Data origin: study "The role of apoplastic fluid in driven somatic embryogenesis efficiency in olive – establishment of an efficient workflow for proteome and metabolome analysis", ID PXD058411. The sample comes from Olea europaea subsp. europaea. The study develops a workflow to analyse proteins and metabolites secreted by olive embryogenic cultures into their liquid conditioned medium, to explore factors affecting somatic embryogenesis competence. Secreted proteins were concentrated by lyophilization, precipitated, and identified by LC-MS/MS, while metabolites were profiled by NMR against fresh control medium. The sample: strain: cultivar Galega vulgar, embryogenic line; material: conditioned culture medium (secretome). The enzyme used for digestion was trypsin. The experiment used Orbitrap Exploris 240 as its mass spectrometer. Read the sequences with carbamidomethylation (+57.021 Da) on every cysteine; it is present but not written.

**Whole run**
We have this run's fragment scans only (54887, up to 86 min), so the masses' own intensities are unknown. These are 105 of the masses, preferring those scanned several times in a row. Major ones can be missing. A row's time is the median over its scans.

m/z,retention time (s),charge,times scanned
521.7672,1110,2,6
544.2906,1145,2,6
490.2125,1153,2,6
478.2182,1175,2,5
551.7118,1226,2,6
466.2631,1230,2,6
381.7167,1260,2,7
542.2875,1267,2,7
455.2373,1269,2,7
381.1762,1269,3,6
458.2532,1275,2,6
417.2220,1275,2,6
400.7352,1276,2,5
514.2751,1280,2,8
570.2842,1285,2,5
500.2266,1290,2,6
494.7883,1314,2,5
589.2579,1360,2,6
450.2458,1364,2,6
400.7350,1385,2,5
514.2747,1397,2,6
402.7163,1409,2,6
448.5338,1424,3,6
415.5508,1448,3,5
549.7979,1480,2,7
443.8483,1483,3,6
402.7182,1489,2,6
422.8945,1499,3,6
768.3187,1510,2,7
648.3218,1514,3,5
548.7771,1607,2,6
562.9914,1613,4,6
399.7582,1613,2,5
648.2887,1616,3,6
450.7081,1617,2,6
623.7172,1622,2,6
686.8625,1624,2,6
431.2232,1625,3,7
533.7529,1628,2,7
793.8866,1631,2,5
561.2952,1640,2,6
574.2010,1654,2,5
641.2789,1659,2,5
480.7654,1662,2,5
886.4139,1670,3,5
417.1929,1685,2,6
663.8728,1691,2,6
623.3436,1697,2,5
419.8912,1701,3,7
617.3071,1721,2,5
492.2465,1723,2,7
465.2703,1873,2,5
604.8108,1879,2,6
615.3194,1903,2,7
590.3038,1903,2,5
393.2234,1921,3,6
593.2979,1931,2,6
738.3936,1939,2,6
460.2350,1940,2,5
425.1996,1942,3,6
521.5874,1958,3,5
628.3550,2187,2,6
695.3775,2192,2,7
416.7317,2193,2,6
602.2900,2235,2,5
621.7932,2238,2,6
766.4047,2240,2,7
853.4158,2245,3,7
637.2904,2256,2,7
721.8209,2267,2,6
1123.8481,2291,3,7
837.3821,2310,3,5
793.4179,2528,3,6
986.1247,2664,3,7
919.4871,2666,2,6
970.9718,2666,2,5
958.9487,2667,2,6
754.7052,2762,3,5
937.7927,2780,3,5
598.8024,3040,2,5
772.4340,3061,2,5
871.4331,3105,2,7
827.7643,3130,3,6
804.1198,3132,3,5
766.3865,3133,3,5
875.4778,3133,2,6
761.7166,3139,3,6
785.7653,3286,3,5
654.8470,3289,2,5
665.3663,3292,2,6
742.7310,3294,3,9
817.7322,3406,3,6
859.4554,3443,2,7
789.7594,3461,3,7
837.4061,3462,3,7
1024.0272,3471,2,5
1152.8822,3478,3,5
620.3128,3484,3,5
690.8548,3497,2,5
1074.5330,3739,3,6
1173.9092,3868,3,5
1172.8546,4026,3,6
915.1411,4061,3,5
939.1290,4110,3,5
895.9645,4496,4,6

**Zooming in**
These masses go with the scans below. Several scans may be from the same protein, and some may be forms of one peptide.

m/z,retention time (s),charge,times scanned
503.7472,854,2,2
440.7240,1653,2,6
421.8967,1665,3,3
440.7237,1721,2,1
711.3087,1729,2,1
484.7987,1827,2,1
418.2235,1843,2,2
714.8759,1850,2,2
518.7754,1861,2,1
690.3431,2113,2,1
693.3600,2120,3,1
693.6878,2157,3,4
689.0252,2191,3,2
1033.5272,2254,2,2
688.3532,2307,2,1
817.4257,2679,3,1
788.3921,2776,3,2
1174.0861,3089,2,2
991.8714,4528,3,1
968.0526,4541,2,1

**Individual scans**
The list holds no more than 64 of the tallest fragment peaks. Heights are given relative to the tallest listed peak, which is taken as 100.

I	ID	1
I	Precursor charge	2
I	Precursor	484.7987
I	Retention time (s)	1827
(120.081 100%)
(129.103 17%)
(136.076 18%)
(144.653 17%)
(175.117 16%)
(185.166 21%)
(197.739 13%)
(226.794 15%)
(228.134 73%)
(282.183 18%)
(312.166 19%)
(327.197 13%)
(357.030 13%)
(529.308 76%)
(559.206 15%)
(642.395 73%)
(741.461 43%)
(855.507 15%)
Ranking:
1. LNVLERPK (85%)
Source protein: Galactan 1,3-beta-galactosidase (OLEA9_A012773, A0A8S0PVK9)
Fragment matches: 129.103 y1-H2O, 228.134 b2, 327.197 b3, 529.308 y4, 642.395 y5, 741.461 y6, 855.507 y7

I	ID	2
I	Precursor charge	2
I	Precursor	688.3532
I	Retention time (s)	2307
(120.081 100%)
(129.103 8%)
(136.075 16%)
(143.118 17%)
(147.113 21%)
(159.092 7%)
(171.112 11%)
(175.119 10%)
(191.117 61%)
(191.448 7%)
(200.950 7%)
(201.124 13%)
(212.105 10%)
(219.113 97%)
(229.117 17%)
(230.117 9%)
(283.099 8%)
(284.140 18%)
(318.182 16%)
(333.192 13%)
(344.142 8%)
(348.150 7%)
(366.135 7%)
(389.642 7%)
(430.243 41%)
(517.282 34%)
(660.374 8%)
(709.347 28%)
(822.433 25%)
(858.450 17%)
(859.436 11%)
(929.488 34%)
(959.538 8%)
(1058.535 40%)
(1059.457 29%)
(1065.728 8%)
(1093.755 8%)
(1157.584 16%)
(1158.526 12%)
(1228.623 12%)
Ranking:
1. FAVEANNISPWK (99%)
Source protein: Acid phosphatase 1 (OLEA9_A002031, A0A8S0RHZ7)
Fragment matches: 120.081 immonium F, 129.103 y1-H2O, 143.118 internal AV-CO, 147.113 y1, 159.092 immonium W, 171.112 internal AV, 191.117 a2, 201.124 internal IS, 219.113 b2, 229.117 internal VE, 284.140 internal PW, 318.182 b3, 333.192 y2, 430.243 y3, 517.282 y4, 858.450 y7, 859.436 b8, 929.488 y8, 1058.535 y9, 1157.584 y10, 1228.623 y11

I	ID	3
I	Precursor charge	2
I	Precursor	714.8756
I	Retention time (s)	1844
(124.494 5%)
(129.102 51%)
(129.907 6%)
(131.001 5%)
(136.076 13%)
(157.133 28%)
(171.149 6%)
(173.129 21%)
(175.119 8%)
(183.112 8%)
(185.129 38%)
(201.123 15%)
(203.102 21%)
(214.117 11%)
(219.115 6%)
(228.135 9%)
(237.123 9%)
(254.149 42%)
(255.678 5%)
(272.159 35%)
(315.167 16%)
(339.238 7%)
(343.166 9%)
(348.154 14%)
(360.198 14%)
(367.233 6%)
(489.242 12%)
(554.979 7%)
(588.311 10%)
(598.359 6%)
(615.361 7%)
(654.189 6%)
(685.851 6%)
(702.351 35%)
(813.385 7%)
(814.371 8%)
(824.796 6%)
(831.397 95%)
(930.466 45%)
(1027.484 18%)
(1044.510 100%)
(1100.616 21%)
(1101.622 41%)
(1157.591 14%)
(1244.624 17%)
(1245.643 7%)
Ranking:
1. LASINVENVEANR (99%)
Source protein: a variant or close relative of Fructose-bisphosphate aldolase (OLEA9_A031108, A0A8S0R4B0)
Fragment matches: 157.133 a2, 173.129 internal SI-CO, 175.119 y1, 183.112 internal SI-H2O, 185.129 b2, 201.123 internal SI, 214.117 internal NV, 228.135 internal IN, 254.149 b3-H2O, 272.159 b3, 315.167 internal SIN, 360.198 y3, 367.233 b4-H2O, 489.242 y4, 588.311 y5, 598.359 b6, 702.351 y6, 813.385 y7-H2O, 814.371 y7-NH3, 831.397 y7, 930.466 y8, 1027.484 y9-NH3, 1044.510 y9, 1157.591 y10, 1244.624 y11

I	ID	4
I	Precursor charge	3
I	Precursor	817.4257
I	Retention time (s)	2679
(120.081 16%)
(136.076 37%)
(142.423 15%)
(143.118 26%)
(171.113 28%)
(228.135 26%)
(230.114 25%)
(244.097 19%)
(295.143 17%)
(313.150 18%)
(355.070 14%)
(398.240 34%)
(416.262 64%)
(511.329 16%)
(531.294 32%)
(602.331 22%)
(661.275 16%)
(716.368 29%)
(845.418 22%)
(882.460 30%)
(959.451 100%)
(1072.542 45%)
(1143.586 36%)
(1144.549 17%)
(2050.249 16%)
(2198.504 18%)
Ranking:
1. AVLNIGANEPSQLAINENAN[Deamidated]GLAR (99%)
Source protein: a variant or close relative of Fructose-bisphosphate aldolase (OLEA9_A031108, A0A8S0R4B0)
Fragment matches: 143.118 a2, 171.113 b2, 228.135 internal LN, 295.143 internal PSQ-H2O, 313.150 internal PSQ, 398.240 b4, 416.262 y4, 511.329 b5, 531.294 y5, 602.331 y6, 716.368 y7, 845.418 y8, 882.460 b9, 959.451 y9, 1072.542 y10, 1143.586 y11

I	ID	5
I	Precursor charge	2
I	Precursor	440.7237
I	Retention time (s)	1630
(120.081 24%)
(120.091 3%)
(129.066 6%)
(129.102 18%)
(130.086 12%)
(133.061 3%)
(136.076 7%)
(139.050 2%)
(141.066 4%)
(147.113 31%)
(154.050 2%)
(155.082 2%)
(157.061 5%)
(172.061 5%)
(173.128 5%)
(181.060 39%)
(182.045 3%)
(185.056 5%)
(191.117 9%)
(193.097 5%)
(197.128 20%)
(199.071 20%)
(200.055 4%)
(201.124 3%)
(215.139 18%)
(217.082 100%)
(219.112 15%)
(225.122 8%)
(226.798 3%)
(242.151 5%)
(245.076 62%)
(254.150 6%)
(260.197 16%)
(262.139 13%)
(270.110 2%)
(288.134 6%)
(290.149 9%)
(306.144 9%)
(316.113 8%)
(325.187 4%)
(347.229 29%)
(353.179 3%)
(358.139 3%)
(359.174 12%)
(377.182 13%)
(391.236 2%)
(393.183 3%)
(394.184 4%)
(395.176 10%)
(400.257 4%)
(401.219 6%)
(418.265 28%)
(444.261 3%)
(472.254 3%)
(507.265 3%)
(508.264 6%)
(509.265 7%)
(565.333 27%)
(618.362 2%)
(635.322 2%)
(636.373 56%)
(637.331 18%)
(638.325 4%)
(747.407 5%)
Ranking:
1. DEAFASLK (99%)
Source protein: FAS1 domain-containing protein (OLEA9_A084338, A0A8S0S033)
Fragment matches: 120.081 immonium F, 129.102 y1-H2O, 130.086 y1-NH3, 147.113 y1, 191.117 internal AF-CO, 201.124 y4-NH3²⁺, 217.082 a2, 219.112 internal AF, 245.076 b2, 260.197 y2, 288.134 internal FAS-H2O, 290.149 internal AFA, 306.144 internal FAS, 316.113 b3, 347.229 y3, 377.182 internal AFAS, 400.257 y4-H2O, 418.265 y4, 565.333 y5, 618.362 y6-H2O, 636.373 y6, 747.407 y7-H2O

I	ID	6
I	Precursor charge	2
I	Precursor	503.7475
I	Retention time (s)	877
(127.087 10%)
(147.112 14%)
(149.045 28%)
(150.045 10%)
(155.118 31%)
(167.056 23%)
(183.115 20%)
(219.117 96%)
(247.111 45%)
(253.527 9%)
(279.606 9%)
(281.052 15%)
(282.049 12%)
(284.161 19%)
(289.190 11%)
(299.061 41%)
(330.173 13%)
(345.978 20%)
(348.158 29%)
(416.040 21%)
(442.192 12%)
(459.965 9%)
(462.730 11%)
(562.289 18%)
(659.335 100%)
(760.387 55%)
Ranking:
1. M[Oxidation]VTPGSSSPK (75%)
Source protein: a variant or close relative of Fructose-bisphosphate aldolase (OLEA9_A031108, A0A8S0R4B0), if the peptide is right
Fragment matches: 147.112 y1, 183.115 b2-CH4SO, 219.117 a2, 247.111 b2, 284.161 b3-CH4SO, 330.173 y7²⁺, 348.158 b3, 562.289 y6, 659.335 y7, 760.387 y8

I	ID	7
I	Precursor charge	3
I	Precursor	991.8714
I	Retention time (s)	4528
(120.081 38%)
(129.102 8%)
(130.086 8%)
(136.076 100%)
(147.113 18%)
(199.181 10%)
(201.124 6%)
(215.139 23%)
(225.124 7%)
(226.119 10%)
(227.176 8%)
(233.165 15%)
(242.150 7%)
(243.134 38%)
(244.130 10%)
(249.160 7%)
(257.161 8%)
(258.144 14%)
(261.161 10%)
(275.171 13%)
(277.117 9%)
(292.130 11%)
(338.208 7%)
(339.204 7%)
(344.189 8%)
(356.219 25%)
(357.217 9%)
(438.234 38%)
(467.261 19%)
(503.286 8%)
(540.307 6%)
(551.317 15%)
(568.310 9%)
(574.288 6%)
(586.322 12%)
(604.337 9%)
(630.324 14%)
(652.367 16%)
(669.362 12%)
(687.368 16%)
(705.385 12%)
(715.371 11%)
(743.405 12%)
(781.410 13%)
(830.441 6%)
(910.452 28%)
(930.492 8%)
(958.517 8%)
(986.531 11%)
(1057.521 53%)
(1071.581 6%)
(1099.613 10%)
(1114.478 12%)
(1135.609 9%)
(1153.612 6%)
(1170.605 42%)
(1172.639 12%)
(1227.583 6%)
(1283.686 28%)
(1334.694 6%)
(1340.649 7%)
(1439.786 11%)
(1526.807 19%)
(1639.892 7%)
Ranking:
1. ELLFTTPGALQYLSGVILFEETLYQK (99%)
Source protein: Fructose-bisphosphate aldolase (OLEA9_A031108, A0A8S0R4B0)
Fragment matches: 120.081 immonium F, 129.102 y1-H2O, 130.086 y1-NH3, 136.076 immonium Y, 147.113 y1, 199.181 internal LL-CO, 201.124 internal LS, 215.139 a2, 225.124 b2-H2O, 226.119 internal PGA, 227.176 internal LL, 233.165 internal LF-CO, 242.150 internal LQ, 243.134 b2, 244.130 internal SGV, 257.161 y2-H2O, 258.144 y2-NH3, 261.161 internal LF, 275.171 y2, 277.117 internal FE, 292.130 internal QY, 338.208 b3-H2O, 339.204 internal PGAL, 356.219 b3, 438.234 y3, 467.261 internal PGALQ, 503.286 b4, 551.317 y4, 586.322 b5-H2O, 604.337 b5, 630.324 internal PGALQY, 652.367 y5, 687.368 b6-H2O, 705.385 b6, 781.410 y6, 910.452 y7, 930.492 b9, 1057.521 y8, 1170.605 y9, 1283.686 y10, 1334.694 b12, 1439.786 y12, 1526.807 y13, 1639.892 y14

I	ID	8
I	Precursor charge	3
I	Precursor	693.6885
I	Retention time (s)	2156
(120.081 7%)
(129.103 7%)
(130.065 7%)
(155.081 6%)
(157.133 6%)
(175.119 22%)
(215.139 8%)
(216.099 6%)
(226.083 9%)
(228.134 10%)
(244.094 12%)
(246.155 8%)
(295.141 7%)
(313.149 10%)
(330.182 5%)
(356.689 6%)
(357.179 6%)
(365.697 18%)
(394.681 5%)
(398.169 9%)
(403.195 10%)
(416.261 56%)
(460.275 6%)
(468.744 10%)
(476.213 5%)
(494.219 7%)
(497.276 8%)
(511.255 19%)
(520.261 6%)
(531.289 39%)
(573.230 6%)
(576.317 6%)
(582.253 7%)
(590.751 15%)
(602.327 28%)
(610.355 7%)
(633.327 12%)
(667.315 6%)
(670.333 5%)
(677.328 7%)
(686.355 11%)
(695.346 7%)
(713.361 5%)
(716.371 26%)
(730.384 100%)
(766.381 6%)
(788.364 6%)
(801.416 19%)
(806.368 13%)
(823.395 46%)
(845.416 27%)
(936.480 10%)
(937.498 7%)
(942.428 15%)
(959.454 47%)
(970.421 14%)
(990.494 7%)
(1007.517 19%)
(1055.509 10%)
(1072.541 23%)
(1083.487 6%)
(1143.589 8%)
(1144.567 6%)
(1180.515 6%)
Ranking:
1. IGPNEPSQLAINENAN[Deamidated]GLAR (99%)
Source protein: a variant or close relative of Fructose-bisphosphate aldolase (OLEA9_A031108, A0A8S0R4B0)
Fragment matches: 155.081 internal GP, 175.119 y1, 216.099 internal SQ, 226.083 internal NE-H2O, 228.134 internal IN, 244.094 internal NE, 246.155 y2, 295.141 internal PSQ-H2O, 313.149 internal PSQ, 357.179 internal INE, 398.169 internal GPNE, 416.261 y4, 497.276 internal PSQLA, 511.255 b5, 531.289 y5, 602.327 y6, 610.355 internal PSQLAI, 677.328 b7-H2O, 716.371 y7, 806.368 b8-NH3, 823.395 b8, 845.416 y8, 936.480 b9, 942.428 y9-NH3, 959.454 y9, 990.494 b10-NH3, 1007.517 b10, 1055.509 y10-NH3, 1072.541 y10

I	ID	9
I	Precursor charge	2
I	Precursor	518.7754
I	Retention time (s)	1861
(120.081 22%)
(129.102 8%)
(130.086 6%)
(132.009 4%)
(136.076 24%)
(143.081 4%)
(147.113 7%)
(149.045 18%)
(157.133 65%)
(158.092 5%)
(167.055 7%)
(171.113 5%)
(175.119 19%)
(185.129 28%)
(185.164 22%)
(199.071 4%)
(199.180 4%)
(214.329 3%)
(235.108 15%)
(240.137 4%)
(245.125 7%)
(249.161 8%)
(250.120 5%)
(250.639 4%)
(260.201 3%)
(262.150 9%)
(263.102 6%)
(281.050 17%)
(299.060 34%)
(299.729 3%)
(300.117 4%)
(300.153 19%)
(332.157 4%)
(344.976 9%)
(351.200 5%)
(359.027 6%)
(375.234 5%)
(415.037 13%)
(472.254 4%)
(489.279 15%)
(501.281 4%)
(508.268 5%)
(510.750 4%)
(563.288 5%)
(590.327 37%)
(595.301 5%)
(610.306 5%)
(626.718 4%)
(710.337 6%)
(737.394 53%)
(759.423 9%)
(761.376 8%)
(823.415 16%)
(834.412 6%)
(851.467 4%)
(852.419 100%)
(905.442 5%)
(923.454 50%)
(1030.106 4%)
Ranking:
1. LADFTNLSR (99%)
Source protein: FAS1 domain-containing protein (OLEA9_A084338, A0A8S0S033)
Fragment matches: 120.081 immonium F, 157.133 a2, 158.092 y1-NH3, 175.119 y1, 185.129 b2, 235.108 internal DF-CO, 245.125 y2-NH3, 262.150 y2, 263.102 internal DF, 300.153 b3, 375.234 y3, 472.254 y4-NH3, 489.279 y4, 590.327 y5, 737.394 y6, 834.412 y7-H2O, 852.419 y7, 905.442 y8-H2O, 923.454 y8

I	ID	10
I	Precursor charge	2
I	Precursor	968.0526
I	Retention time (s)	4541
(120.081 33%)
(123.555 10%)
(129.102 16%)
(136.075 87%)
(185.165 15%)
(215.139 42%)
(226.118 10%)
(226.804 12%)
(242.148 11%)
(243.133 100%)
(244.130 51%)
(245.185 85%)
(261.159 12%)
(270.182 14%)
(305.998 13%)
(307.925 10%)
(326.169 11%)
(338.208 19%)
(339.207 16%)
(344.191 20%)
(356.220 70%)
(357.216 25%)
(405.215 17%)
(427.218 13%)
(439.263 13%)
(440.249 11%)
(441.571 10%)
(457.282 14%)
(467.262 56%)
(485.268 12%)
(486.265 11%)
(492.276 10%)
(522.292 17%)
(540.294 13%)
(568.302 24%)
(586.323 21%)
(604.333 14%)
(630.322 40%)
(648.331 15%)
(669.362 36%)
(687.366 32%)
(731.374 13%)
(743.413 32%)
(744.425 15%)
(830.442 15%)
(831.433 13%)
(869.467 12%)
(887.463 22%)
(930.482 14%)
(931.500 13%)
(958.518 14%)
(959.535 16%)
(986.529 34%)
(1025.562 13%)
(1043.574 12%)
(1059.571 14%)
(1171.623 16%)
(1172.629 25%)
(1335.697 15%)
Against scan 7, the neutral mass is about 1038.50 Da lighter. Recurring here: scan 7's b2, b3, b5 and b9. Moved by the same mass: that scan's y10 to 245.185 (y2 here).
Ranking:
1. ELLFTTPGALQYLSGVIL (90%)
Source protein: Fructose-bisphosphate aldolase (OLEA9_A031108, A0A8S0R4B0)
Fragment matches: 120.081 immonium F, 136.075 immonium Y, 215.139 a2, 226.118 internal PGA, 242.148 internal LQ, 243.133 b2, 244.130 internal SGV, 245.185 y2, 261.159 internal LF, 270.182 internal GVI, 338.208 b3-H2O, 356.220 b3, 405.215 internal LQY, 467.262 internal PGALQ, 485.268 b4-H2O, 586.323 b5-H2O, 604.333 b5, 630.322 internal PGALQY, 687.366 b6-H2O, 930.482 b9, 959.535 precursor-NH3²⁺, 1025.562 b10-H2O, 1043.574 b10, 1171.623 b11

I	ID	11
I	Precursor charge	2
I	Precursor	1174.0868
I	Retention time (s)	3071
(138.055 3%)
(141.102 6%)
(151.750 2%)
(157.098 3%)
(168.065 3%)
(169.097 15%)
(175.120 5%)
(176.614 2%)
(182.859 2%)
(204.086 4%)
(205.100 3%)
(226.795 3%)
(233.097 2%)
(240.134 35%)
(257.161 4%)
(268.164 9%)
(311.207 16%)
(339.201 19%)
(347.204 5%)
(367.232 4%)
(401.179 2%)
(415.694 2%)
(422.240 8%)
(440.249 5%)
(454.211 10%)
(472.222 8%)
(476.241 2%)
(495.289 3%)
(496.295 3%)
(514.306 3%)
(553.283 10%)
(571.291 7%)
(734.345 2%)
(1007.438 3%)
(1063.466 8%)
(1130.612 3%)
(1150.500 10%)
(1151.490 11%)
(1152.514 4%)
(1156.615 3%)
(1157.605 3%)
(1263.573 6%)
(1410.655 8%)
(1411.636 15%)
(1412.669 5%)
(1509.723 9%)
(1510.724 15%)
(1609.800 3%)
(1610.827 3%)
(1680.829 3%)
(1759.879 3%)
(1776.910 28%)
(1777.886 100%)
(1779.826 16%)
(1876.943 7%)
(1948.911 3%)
Ranking:
1. TMPAAVPAVVFLSGGQSEEEATR (99%)
Source protein: Fructose-bisphosphate aldolase (OLEA9_A031108, A0A8S0R4B0)
Fragment matches: 175.120 y1, 205.100 a2, 233.097 b2, 240.134 internal PAA, 268.164 internal AVP, 339.201 internal PAAV, 347.204 y3, 367.232 internal VPAV, 401.179 b4, 454.211 b5-H2O, 472.222 b5, 476.241 y4, 514.306 internal PAVVF, 553.283 b6-H2O, 571.291 b6, 1063.466 y10, 1150.500 y11, 1263.573 y12, 1410.655 y13, 1509.723 y14, 1510.724 y14 13C

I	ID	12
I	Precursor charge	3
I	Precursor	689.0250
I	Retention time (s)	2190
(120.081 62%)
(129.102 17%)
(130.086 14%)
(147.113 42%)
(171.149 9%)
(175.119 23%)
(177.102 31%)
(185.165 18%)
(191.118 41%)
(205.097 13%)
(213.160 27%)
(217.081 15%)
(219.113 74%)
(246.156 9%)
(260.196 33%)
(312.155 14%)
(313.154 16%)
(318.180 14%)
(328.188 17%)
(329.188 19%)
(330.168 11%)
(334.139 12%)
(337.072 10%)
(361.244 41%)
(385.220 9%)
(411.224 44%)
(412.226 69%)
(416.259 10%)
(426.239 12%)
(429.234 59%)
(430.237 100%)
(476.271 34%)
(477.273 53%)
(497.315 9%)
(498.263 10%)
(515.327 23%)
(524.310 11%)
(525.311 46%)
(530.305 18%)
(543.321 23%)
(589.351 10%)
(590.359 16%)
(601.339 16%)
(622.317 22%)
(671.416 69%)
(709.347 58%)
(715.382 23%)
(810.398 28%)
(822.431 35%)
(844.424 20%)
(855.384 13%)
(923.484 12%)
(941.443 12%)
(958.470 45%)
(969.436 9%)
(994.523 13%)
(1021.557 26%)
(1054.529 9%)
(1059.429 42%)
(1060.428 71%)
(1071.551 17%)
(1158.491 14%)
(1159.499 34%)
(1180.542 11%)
Ranking:
1. IGPTEPSQLAINENANGLAR (99%)
Source protein: Fructose-bisphosphate aldolase (OLEA9_A031108, A0A8S0R4B0)
Fragment matches: 175.119 y1, 246.156 y2, 416.259 y4, 498.263 b5, 530.305 y5, 601.339 y6, 715.382 y7, 810.398 b8, 844.424 y8, 923.484 b9, 941.443 y9-NH3, 958.470 y9, 994.523 b10, 1054.529 y10-NH3, 1071.551 y10

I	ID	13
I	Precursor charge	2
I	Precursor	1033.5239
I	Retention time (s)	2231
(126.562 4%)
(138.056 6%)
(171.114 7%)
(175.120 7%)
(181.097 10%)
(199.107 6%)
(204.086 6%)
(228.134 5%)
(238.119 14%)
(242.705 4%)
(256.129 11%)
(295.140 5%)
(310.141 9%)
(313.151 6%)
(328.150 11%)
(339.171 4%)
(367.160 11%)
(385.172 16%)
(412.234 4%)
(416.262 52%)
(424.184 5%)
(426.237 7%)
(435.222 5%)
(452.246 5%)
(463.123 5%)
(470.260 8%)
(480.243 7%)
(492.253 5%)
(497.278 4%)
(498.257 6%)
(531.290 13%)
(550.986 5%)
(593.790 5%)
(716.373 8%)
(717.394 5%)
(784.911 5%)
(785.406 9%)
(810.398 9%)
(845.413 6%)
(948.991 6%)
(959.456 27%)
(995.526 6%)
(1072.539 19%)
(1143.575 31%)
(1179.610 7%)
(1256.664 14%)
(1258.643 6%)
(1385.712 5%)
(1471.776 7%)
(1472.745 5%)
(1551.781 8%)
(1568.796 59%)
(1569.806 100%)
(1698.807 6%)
Relative to scan 12, this peptide measures about 0.98 Da heavier. Recurring here: that scan's b5, b8, y1 and y4. Shifted by that mass: scan 12's y5 to 531.290, y7 to 716.373, y8 to 845.413, y9 to 959.456, y10 to 1072.539.
Ranking:
1. IGPTEPSQLAINENAN[Deamidated]GLAR (99%)
Source protein: Fructose-bisphosphate aldolase (OLEA9_A031108, A0A8S0R4B0)
Fragment matches: 171.114 b2, 175.120 y1, 181.097 internal PT-H2O, 199.107 internal PT, 228.134 internal IN, 238.119 internal GPT-H2O, 256.129 internal GPT, 295.140 internal PSQ-H2O, 310.141 internal PTE-H2O, 313.151 internal PSQ, 328.150 internal PTE, 385.172 internal GPTE, 416.262 y4, 426.237 internal PSQL, 470.260 a5, 480.243 b5-H2O, 498.257 b5, 531.290 y5, 716.373 y7, 784.911 y15²⁺, 810.398 b8, 845.413 y8, 959.456 y9, 1072.539 y10, 1143.575 y11, 1256.664 y12, 1551.781 y15-NH3, 1568.796 y15, 1569.806 y15 13C

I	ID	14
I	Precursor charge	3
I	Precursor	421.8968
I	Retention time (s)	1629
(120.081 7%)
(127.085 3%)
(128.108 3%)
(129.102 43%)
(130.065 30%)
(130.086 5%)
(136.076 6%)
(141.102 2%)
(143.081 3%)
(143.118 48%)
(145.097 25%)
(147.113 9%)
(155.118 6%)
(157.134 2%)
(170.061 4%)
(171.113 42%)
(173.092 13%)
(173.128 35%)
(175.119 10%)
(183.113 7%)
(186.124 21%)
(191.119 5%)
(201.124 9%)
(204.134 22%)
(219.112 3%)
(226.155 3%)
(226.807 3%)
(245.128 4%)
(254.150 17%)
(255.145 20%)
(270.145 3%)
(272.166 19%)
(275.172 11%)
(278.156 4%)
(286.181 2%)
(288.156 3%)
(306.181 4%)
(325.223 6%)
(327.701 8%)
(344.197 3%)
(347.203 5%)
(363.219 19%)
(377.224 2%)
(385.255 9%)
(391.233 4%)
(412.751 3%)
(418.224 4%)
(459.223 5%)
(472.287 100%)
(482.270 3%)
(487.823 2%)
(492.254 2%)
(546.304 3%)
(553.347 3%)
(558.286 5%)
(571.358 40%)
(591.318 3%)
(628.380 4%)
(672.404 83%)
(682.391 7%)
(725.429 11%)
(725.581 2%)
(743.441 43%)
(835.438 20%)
Ranking:
1. TAAGKPFVDVMK (90%)
Source protein: Fructose-bisphosphate aldolase (OLEA9_A031108, A0A8S0R4B0)
Fragment matches: 120.081 immonium F, 129.102 y1-H2O, 130.086 y1-NH3, 145.097 a2, 147.113 y1, 173.092 b2, 278.156 y2, 377.224 y3, 418.224 y7²⁺, 482.270 y8²⁺, 492.254 y4, 546.304 y10²⁺, 591.318 y5, 835.438 y7

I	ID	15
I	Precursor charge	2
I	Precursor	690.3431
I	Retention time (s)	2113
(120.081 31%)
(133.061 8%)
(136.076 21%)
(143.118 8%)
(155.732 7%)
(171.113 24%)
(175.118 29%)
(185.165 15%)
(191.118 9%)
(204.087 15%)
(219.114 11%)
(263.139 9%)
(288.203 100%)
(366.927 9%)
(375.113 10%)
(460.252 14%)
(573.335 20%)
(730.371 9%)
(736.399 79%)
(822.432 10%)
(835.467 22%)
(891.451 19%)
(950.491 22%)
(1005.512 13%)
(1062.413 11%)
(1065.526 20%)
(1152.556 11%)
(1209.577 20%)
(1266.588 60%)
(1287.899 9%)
Ranking:
1. IGGSDDVYIGDIR (99%)
Source protein: NAD(P)-binding domain-containing protein (OLEA9_A082292, A0A8S0QCN9)
Fragment matches: 136.076 immonium Y, 143.118 a2, 171.113 b2, 175.118 y1, 263.139 internal VY, 288.203 y2, 375.113 internal GSDD, 460.252 y4, 573.335 y5, 736.399 y6, 835.467 y7, 950.491 y8, 1065.526 y9, 1152.556 y10, 1209.577 y11, 1266.588 y12

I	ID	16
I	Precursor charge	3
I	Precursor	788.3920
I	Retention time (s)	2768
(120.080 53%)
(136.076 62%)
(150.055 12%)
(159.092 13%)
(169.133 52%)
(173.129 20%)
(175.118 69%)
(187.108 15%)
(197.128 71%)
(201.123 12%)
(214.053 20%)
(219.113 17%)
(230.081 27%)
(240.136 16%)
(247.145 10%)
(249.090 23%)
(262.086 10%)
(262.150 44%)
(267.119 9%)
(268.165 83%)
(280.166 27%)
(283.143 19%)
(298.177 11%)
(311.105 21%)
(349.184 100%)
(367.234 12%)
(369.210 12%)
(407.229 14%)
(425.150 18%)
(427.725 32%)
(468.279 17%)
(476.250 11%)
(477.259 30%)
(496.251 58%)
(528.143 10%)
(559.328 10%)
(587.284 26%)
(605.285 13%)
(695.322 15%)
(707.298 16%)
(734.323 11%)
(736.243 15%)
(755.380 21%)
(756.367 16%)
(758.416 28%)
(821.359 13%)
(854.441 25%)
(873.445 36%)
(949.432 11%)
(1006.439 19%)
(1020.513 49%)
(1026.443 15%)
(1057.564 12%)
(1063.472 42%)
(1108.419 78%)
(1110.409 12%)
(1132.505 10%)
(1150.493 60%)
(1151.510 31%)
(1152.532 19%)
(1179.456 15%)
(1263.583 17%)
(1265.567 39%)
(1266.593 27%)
Against scan 11, this peptide measures about 16.00 Da heavier. Shared peaks include scan 11's y1, y4, y10, y11 and y12. Shifted by that mass: scan 11's b2 to 249.090, b6 to 587.284.
Ranking:
1. TM[Oxidation]PAAVPAVVFLSGGQSEEEATR (99%)
Source protein: Fructose-bisphosphate aldolase (OLEA9_A031108, A0A8S0R4B0)
Fragment matches: 120.080 immonium F, 175.118 y1, 240.136 internal PAA, 249.090 b2, 268.165 internal AVP, 367.234 internal VPAV, 476.250 y4, 587.284 b6, 605.285 y5, 734.323 y6, 755.380 b8, 821.359 y7, 854.441 b9, 949.432 y8, 1006.439 y9, 1063.472 y10, 1150.493 y11, 1263.583 y12

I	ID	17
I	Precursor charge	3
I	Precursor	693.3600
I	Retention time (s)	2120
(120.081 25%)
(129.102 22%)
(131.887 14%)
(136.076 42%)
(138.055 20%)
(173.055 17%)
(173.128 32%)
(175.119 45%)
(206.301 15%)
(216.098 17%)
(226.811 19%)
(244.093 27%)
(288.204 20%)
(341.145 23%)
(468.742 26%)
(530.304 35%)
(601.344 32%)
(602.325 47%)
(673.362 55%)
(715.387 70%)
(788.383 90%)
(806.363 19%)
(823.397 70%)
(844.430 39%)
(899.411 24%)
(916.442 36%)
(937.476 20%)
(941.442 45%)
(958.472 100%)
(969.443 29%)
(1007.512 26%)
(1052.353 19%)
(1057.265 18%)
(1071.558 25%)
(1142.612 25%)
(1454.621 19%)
Relative to scan 8, this peptide measures about 0.99 Da lighter. The peaks in common include that scan's b8, b10 and y1. Moved by the same mass: that scan's y5 to 530.304, y6 to 601.344, y7 to 715.387, y8 to 844.430, y9 to 958.472.
Ranking:
1. IGPNEPSQLAINENANGLAR (90%)
Source protein: a variant or close relative of Fructose-bisphosphate aldolase (OLEA9_A031108, A0A8S0R4B0)
Fragment matches: 175.119 y1, 216.098 internal SQ, 244.093 internal NE, 341.145 internal PNE, 530.304 y5, 601.344 y6, 715.387 y7, 806.363 b8-NH3, 823.397 b8, 844.430 y8, 941.442 y9-NH3, 958.472 y9, 1007.512 b10, 1071.558 y10

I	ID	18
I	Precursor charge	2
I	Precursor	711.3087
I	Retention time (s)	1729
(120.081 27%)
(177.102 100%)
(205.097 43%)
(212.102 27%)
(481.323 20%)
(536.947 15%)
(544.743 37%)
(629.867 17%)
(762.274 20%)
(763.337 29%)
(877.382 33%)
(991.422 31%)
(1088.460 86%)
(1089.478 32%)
Ranking:
1. GFEPNNSEEWGR (90%)
Source protein: non-specific serine/threonine protein kinase (OLEA9_A040143, A0A8S0QPF3)
Fragment matches: 120.081 immonium F, 177.102 a2, 205.097 b2, 212.102 internal PN, 544.743 y9²⁺, 763.337 y6, 877.382 y7, 991.422 y8

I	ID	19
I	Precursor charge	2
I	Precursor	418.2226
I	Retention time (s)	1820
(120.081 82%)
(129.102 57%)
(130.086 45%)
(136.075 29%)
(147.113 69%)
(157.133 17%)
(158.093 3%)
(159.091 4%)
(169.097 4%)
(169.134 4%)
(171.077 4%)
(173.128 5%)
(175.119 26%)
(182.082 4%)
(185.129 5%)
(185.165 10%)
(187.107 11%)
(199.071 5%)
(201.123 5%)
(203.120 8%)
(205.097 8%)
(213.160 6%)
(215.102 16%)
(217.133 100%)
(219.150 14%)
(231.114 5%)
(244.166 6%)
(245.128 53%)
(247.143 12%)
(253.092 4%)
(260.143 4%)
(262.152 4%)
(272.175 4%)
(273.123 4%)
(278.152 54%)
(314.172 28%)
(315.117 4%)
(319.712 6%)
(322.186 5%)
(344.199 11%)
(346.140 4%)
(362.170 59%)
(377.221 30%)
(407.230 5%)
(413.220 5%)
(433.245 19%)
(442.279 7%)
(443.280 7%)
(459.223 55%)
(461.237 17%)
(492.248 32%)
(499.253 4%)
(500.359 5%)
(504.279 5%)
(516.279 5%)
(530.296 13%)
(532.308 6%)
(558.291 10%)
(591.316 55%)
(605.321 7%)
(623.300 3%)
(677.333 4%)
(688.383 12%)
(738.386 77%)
Against scan 14, the neutral mass is about 428.24 Da lighter. Shared peaks include scan 14's y1, y2, y3, y4 and y5.
Ranking:
1. PFVDVMK (99%)
Source protein: Fructose-bisphosphate aldolase (OLEA9_A031108, A0A8S0R4B0)
Fragment matches: 120.081 immonium F, 129.102 y1-H2O, 130.086 y1-NH3, 147.113 y1, 187.107 internal VD-CO, 203.120 internal VM-CO, 215.102 internal VD, 217.133 a2, 219.150 internal FV-CO, 231.114 internal VM, 245.128 b2, 247.143 internal FV, 260.143 y2-H2O, 278.152 y2, 314.172 internal VDV, 344.199 b3, 346.140 internal DVM, 362.170 internal FVD, 377.221 y3, 459.223 b4, 461.237 internal FVDV, 492.248 y4, 530.296 a5, 558.291 b5, 591.316 y5, 738.386 y6

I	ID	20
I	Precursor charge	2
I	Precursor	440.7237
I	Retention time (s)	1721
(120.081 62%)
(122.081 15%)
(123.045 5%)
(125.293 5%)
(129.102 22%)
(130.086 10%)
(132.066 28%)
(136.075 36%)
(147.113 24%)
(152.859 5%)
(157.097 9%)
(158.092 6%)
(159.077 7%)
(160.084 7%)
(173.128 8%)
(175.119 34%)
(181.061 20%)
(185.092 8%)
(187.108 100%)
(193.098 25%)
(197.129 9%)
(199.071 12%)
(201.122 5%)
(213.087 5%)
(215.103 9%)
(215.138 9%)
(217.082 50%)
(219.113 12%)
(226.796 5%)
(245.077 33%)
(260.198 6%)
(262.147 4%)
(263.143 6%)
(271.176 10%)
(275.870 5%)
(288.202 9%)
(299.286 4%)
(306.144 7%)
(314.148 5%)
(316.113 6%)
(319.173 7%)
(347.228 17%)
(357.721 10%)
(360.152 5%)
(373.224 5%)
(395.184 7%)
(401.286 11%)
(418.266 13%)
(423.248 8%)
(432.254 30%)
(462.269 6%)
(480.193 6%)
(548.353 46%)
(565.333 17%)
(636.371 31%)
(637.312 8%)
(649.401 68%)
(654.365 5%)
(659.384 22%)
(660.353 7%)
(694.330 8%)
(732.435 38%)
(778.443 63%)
Same precursor as scan 5, but 2 min later. Recurring here: that scan's b2, b3, y1, y2, y3, y4, y5 and y6.
Ranking:
1. DEAFASLK (99%)
Source protein: FAS1 domain-containing protein (OLEA9_A084338, A0A8S0S033)
Fragment matches: 120.081 immonium F, 129.102 y1-H2O, 130.086 y1-NH3, 147.113 y1, 201.122 y4-NH3²⁺, 217.082 a2, 245.077 b2, 260.198 y2, 306.144 internal FAS, 316.113 b3, 347.228 y3, 418.266 y4, 565.333 y5, 636.371 y6

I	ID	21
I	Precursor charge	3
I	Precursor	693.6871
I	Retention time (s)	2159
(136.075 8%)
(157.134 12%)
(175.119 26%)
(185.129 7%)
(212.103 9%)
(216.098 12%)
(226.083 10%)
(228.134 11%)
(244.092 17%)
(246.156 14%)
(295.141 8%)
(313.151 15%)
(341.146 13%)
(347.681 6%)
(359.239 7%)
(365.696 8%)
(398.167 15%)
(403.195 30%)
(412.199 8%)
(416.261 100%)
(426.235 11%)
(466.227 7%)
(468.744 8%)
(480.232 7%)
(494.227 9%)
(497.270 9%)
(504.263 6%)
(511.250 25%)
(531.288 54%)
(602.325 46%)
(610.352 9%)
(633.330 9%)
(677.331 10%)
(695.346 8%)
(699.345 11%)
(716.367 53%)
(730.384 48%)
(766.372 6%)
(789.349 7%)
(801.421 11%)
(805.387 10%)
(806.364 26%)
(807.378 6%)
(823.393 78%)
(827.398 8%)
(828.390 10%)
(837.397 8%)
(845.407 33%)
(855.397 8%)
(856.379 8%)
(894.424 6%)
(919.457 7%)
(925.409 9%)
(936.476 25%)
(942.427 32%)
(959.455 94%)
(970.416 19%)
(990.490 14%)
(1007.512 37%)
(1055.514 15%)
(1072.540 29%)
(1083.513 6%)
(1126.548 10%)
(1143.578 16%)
The same precursor as scan 8 and at about the same time. Recurring here: that scan's y2, y4, y5, y6, y7, y8, y9 and y10.
Ranking:
1. IGPNEPSQLAINENAN[Deamidated]GLAR (99%)
Source protein: a variant or close relative of Fructose-bisphosphate aldolase (OLEA9_A031108, A0A8S0R4B0)
Fragment matches: 157.134 internal LA-CO, 175.119 y1, 185.129 internal LA, 212.103 internal PN, 216.098 internal SQ, 226.083 internal NE-H2O, 228.134 internal IN, 244.092 internal NE, 246.156 y2, 295.141 internal PSQ-H2O, 313.151 internal PSQ, 341.146 internal PNE, 359.239 y3, 398.167 internal GPNE, 416.261 y4, 426.235 internal PSQL, 480.232 y9²⁺, 494.227 b5-NH3, 497.270 internal PSQLA, 511.250 b5, 531.288 y5, 602.325 y6, 610.352 internal PSQLAI, 677.331 b7-H2O, 699.345 y7-NH3, 716.367 y7, 805.387 b8-H2O, 806.364 b8-NH3, 823.393 b8, 827.398 y8-H2O, 828.390 y8-NH3, 845.407 y8, 919.457 b9-NH3, 936.476 b9, 942.427 y9-NH3, 959.455 y9, 990.490 b10-NH3, 1007.512 b10, 1055.514 y10-NH3, 1072.540 y10, 1126.548 y11-NH3, 1143.578 y11

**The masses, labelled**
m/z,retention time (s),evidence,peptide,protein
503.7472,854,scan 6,M[Oxidation]VTPGSSSPK (uncertain),"a variant or close relative of Fructose-bisphosphate aldolase (A0A8S0R4B0), if the peptide is right"
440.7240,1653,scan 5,DEAFASLK,FAS1 domain-containing protein (A0A8S0S033)
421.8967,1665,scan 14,TAAGKPFVDVMK,Fructose-bisphosphate aldolase (A0A8S0R4B0)
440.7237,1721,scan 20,DEAFASLK,FAS1 domain-containing protein (A0A8S0S033)
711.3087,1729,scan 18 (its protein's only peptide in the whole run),GFEPNNSEEWGR,non-specific serine/threonine protein kinase (A0A8S0QPF3) (rests on one peptide)
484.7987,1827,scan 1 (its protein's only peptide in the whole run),LNVLERPK,"Galactan 1,3-beta-galactosidase (A0A8S0PVK9) (rests on one peptide)"
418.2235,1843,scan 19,PFVDVMK,Fructose-bisphosphate aldolase (A0A8S0R4B0)
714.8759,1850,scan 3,LASINVENVEANR,a variant or close relative of Fructose-bisphosphate aldolase (A0A8S0R4B0)
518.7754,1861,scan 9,LADFTNLSR,FAS1 domain-containing protein (A0A8S0S033)
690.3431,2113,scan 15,IGGSDDVYIGDIR,NAD(P)-binding domain-containing protein (A0A8S0QCN9)
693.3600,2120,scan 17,IGPNEPSQLAINENANGLAR,a variant or close relative of Fructose-bisphosphate aldolase (A0A8S0R4B0)
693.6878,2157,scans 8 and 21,IGPNEPSQLAINENAN[Deamidated]GLAR,a variant or close relative of Fructose-bisphosphate aldolase (A0A8S0R4B0)
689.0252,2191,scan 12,IGPTEPSQLAINENANGLAR,Fructose-bisphosphate aldolase (A0A8S0R4B0)
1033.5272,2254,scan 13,IGPTEPSQLAINENAN[Deamidated]GLAR,Fructose-bisphosphate aldolase (A0A8S0R4B0)
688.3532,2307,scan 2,FAVEANNISPWK,Acid phosphatase 1 (A0A8S0RHZ7)
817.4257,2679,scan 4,AVLNIGANEPSQLAINENAN[Deamidated]GLAR,a variant or close relative of Fructose-bisphosphate aldolase (A0A8S0R4B0)
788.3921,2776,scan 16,TM[Oxidation]PAAVPAVVFLSGGQSEEEATR,Fructose-bisphosphate aldolase (A0A8S0R4B0)
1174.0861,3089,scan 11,TMPAAVPAVVFLSGGQSEEEATR,Fructose-bisphosphate aldolase (A0A8S0R4B0)
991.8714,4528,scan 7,ELLFTTPGALQYLSGVILFEETLYQK,Fructose-bisphosphate aldolase (A0A8S0R4B0)
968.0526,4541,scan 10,ELLFTTPGALQYLSGVIL,Fructose-bisphosphate aldolase (A0A8S0R4B0)

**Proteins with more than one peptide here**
- Scans 3, 4, 7, 8, 10, 11, 12, 13, 14, 16, 17, 19 and 21: 9 peptides of Fructose-bisphosphate aldolase (OLEA9_A031108, A0A8S0R4B0) or of its close relatives. Scan 6 may belong here too.
- Scans 5, 9 and 20: 2 peptides of FAS1 domain-containing protein (OLEA9_A084338, A0A8S0S033). These scans cover residues 110-117 and 144-152 of its 278 residues.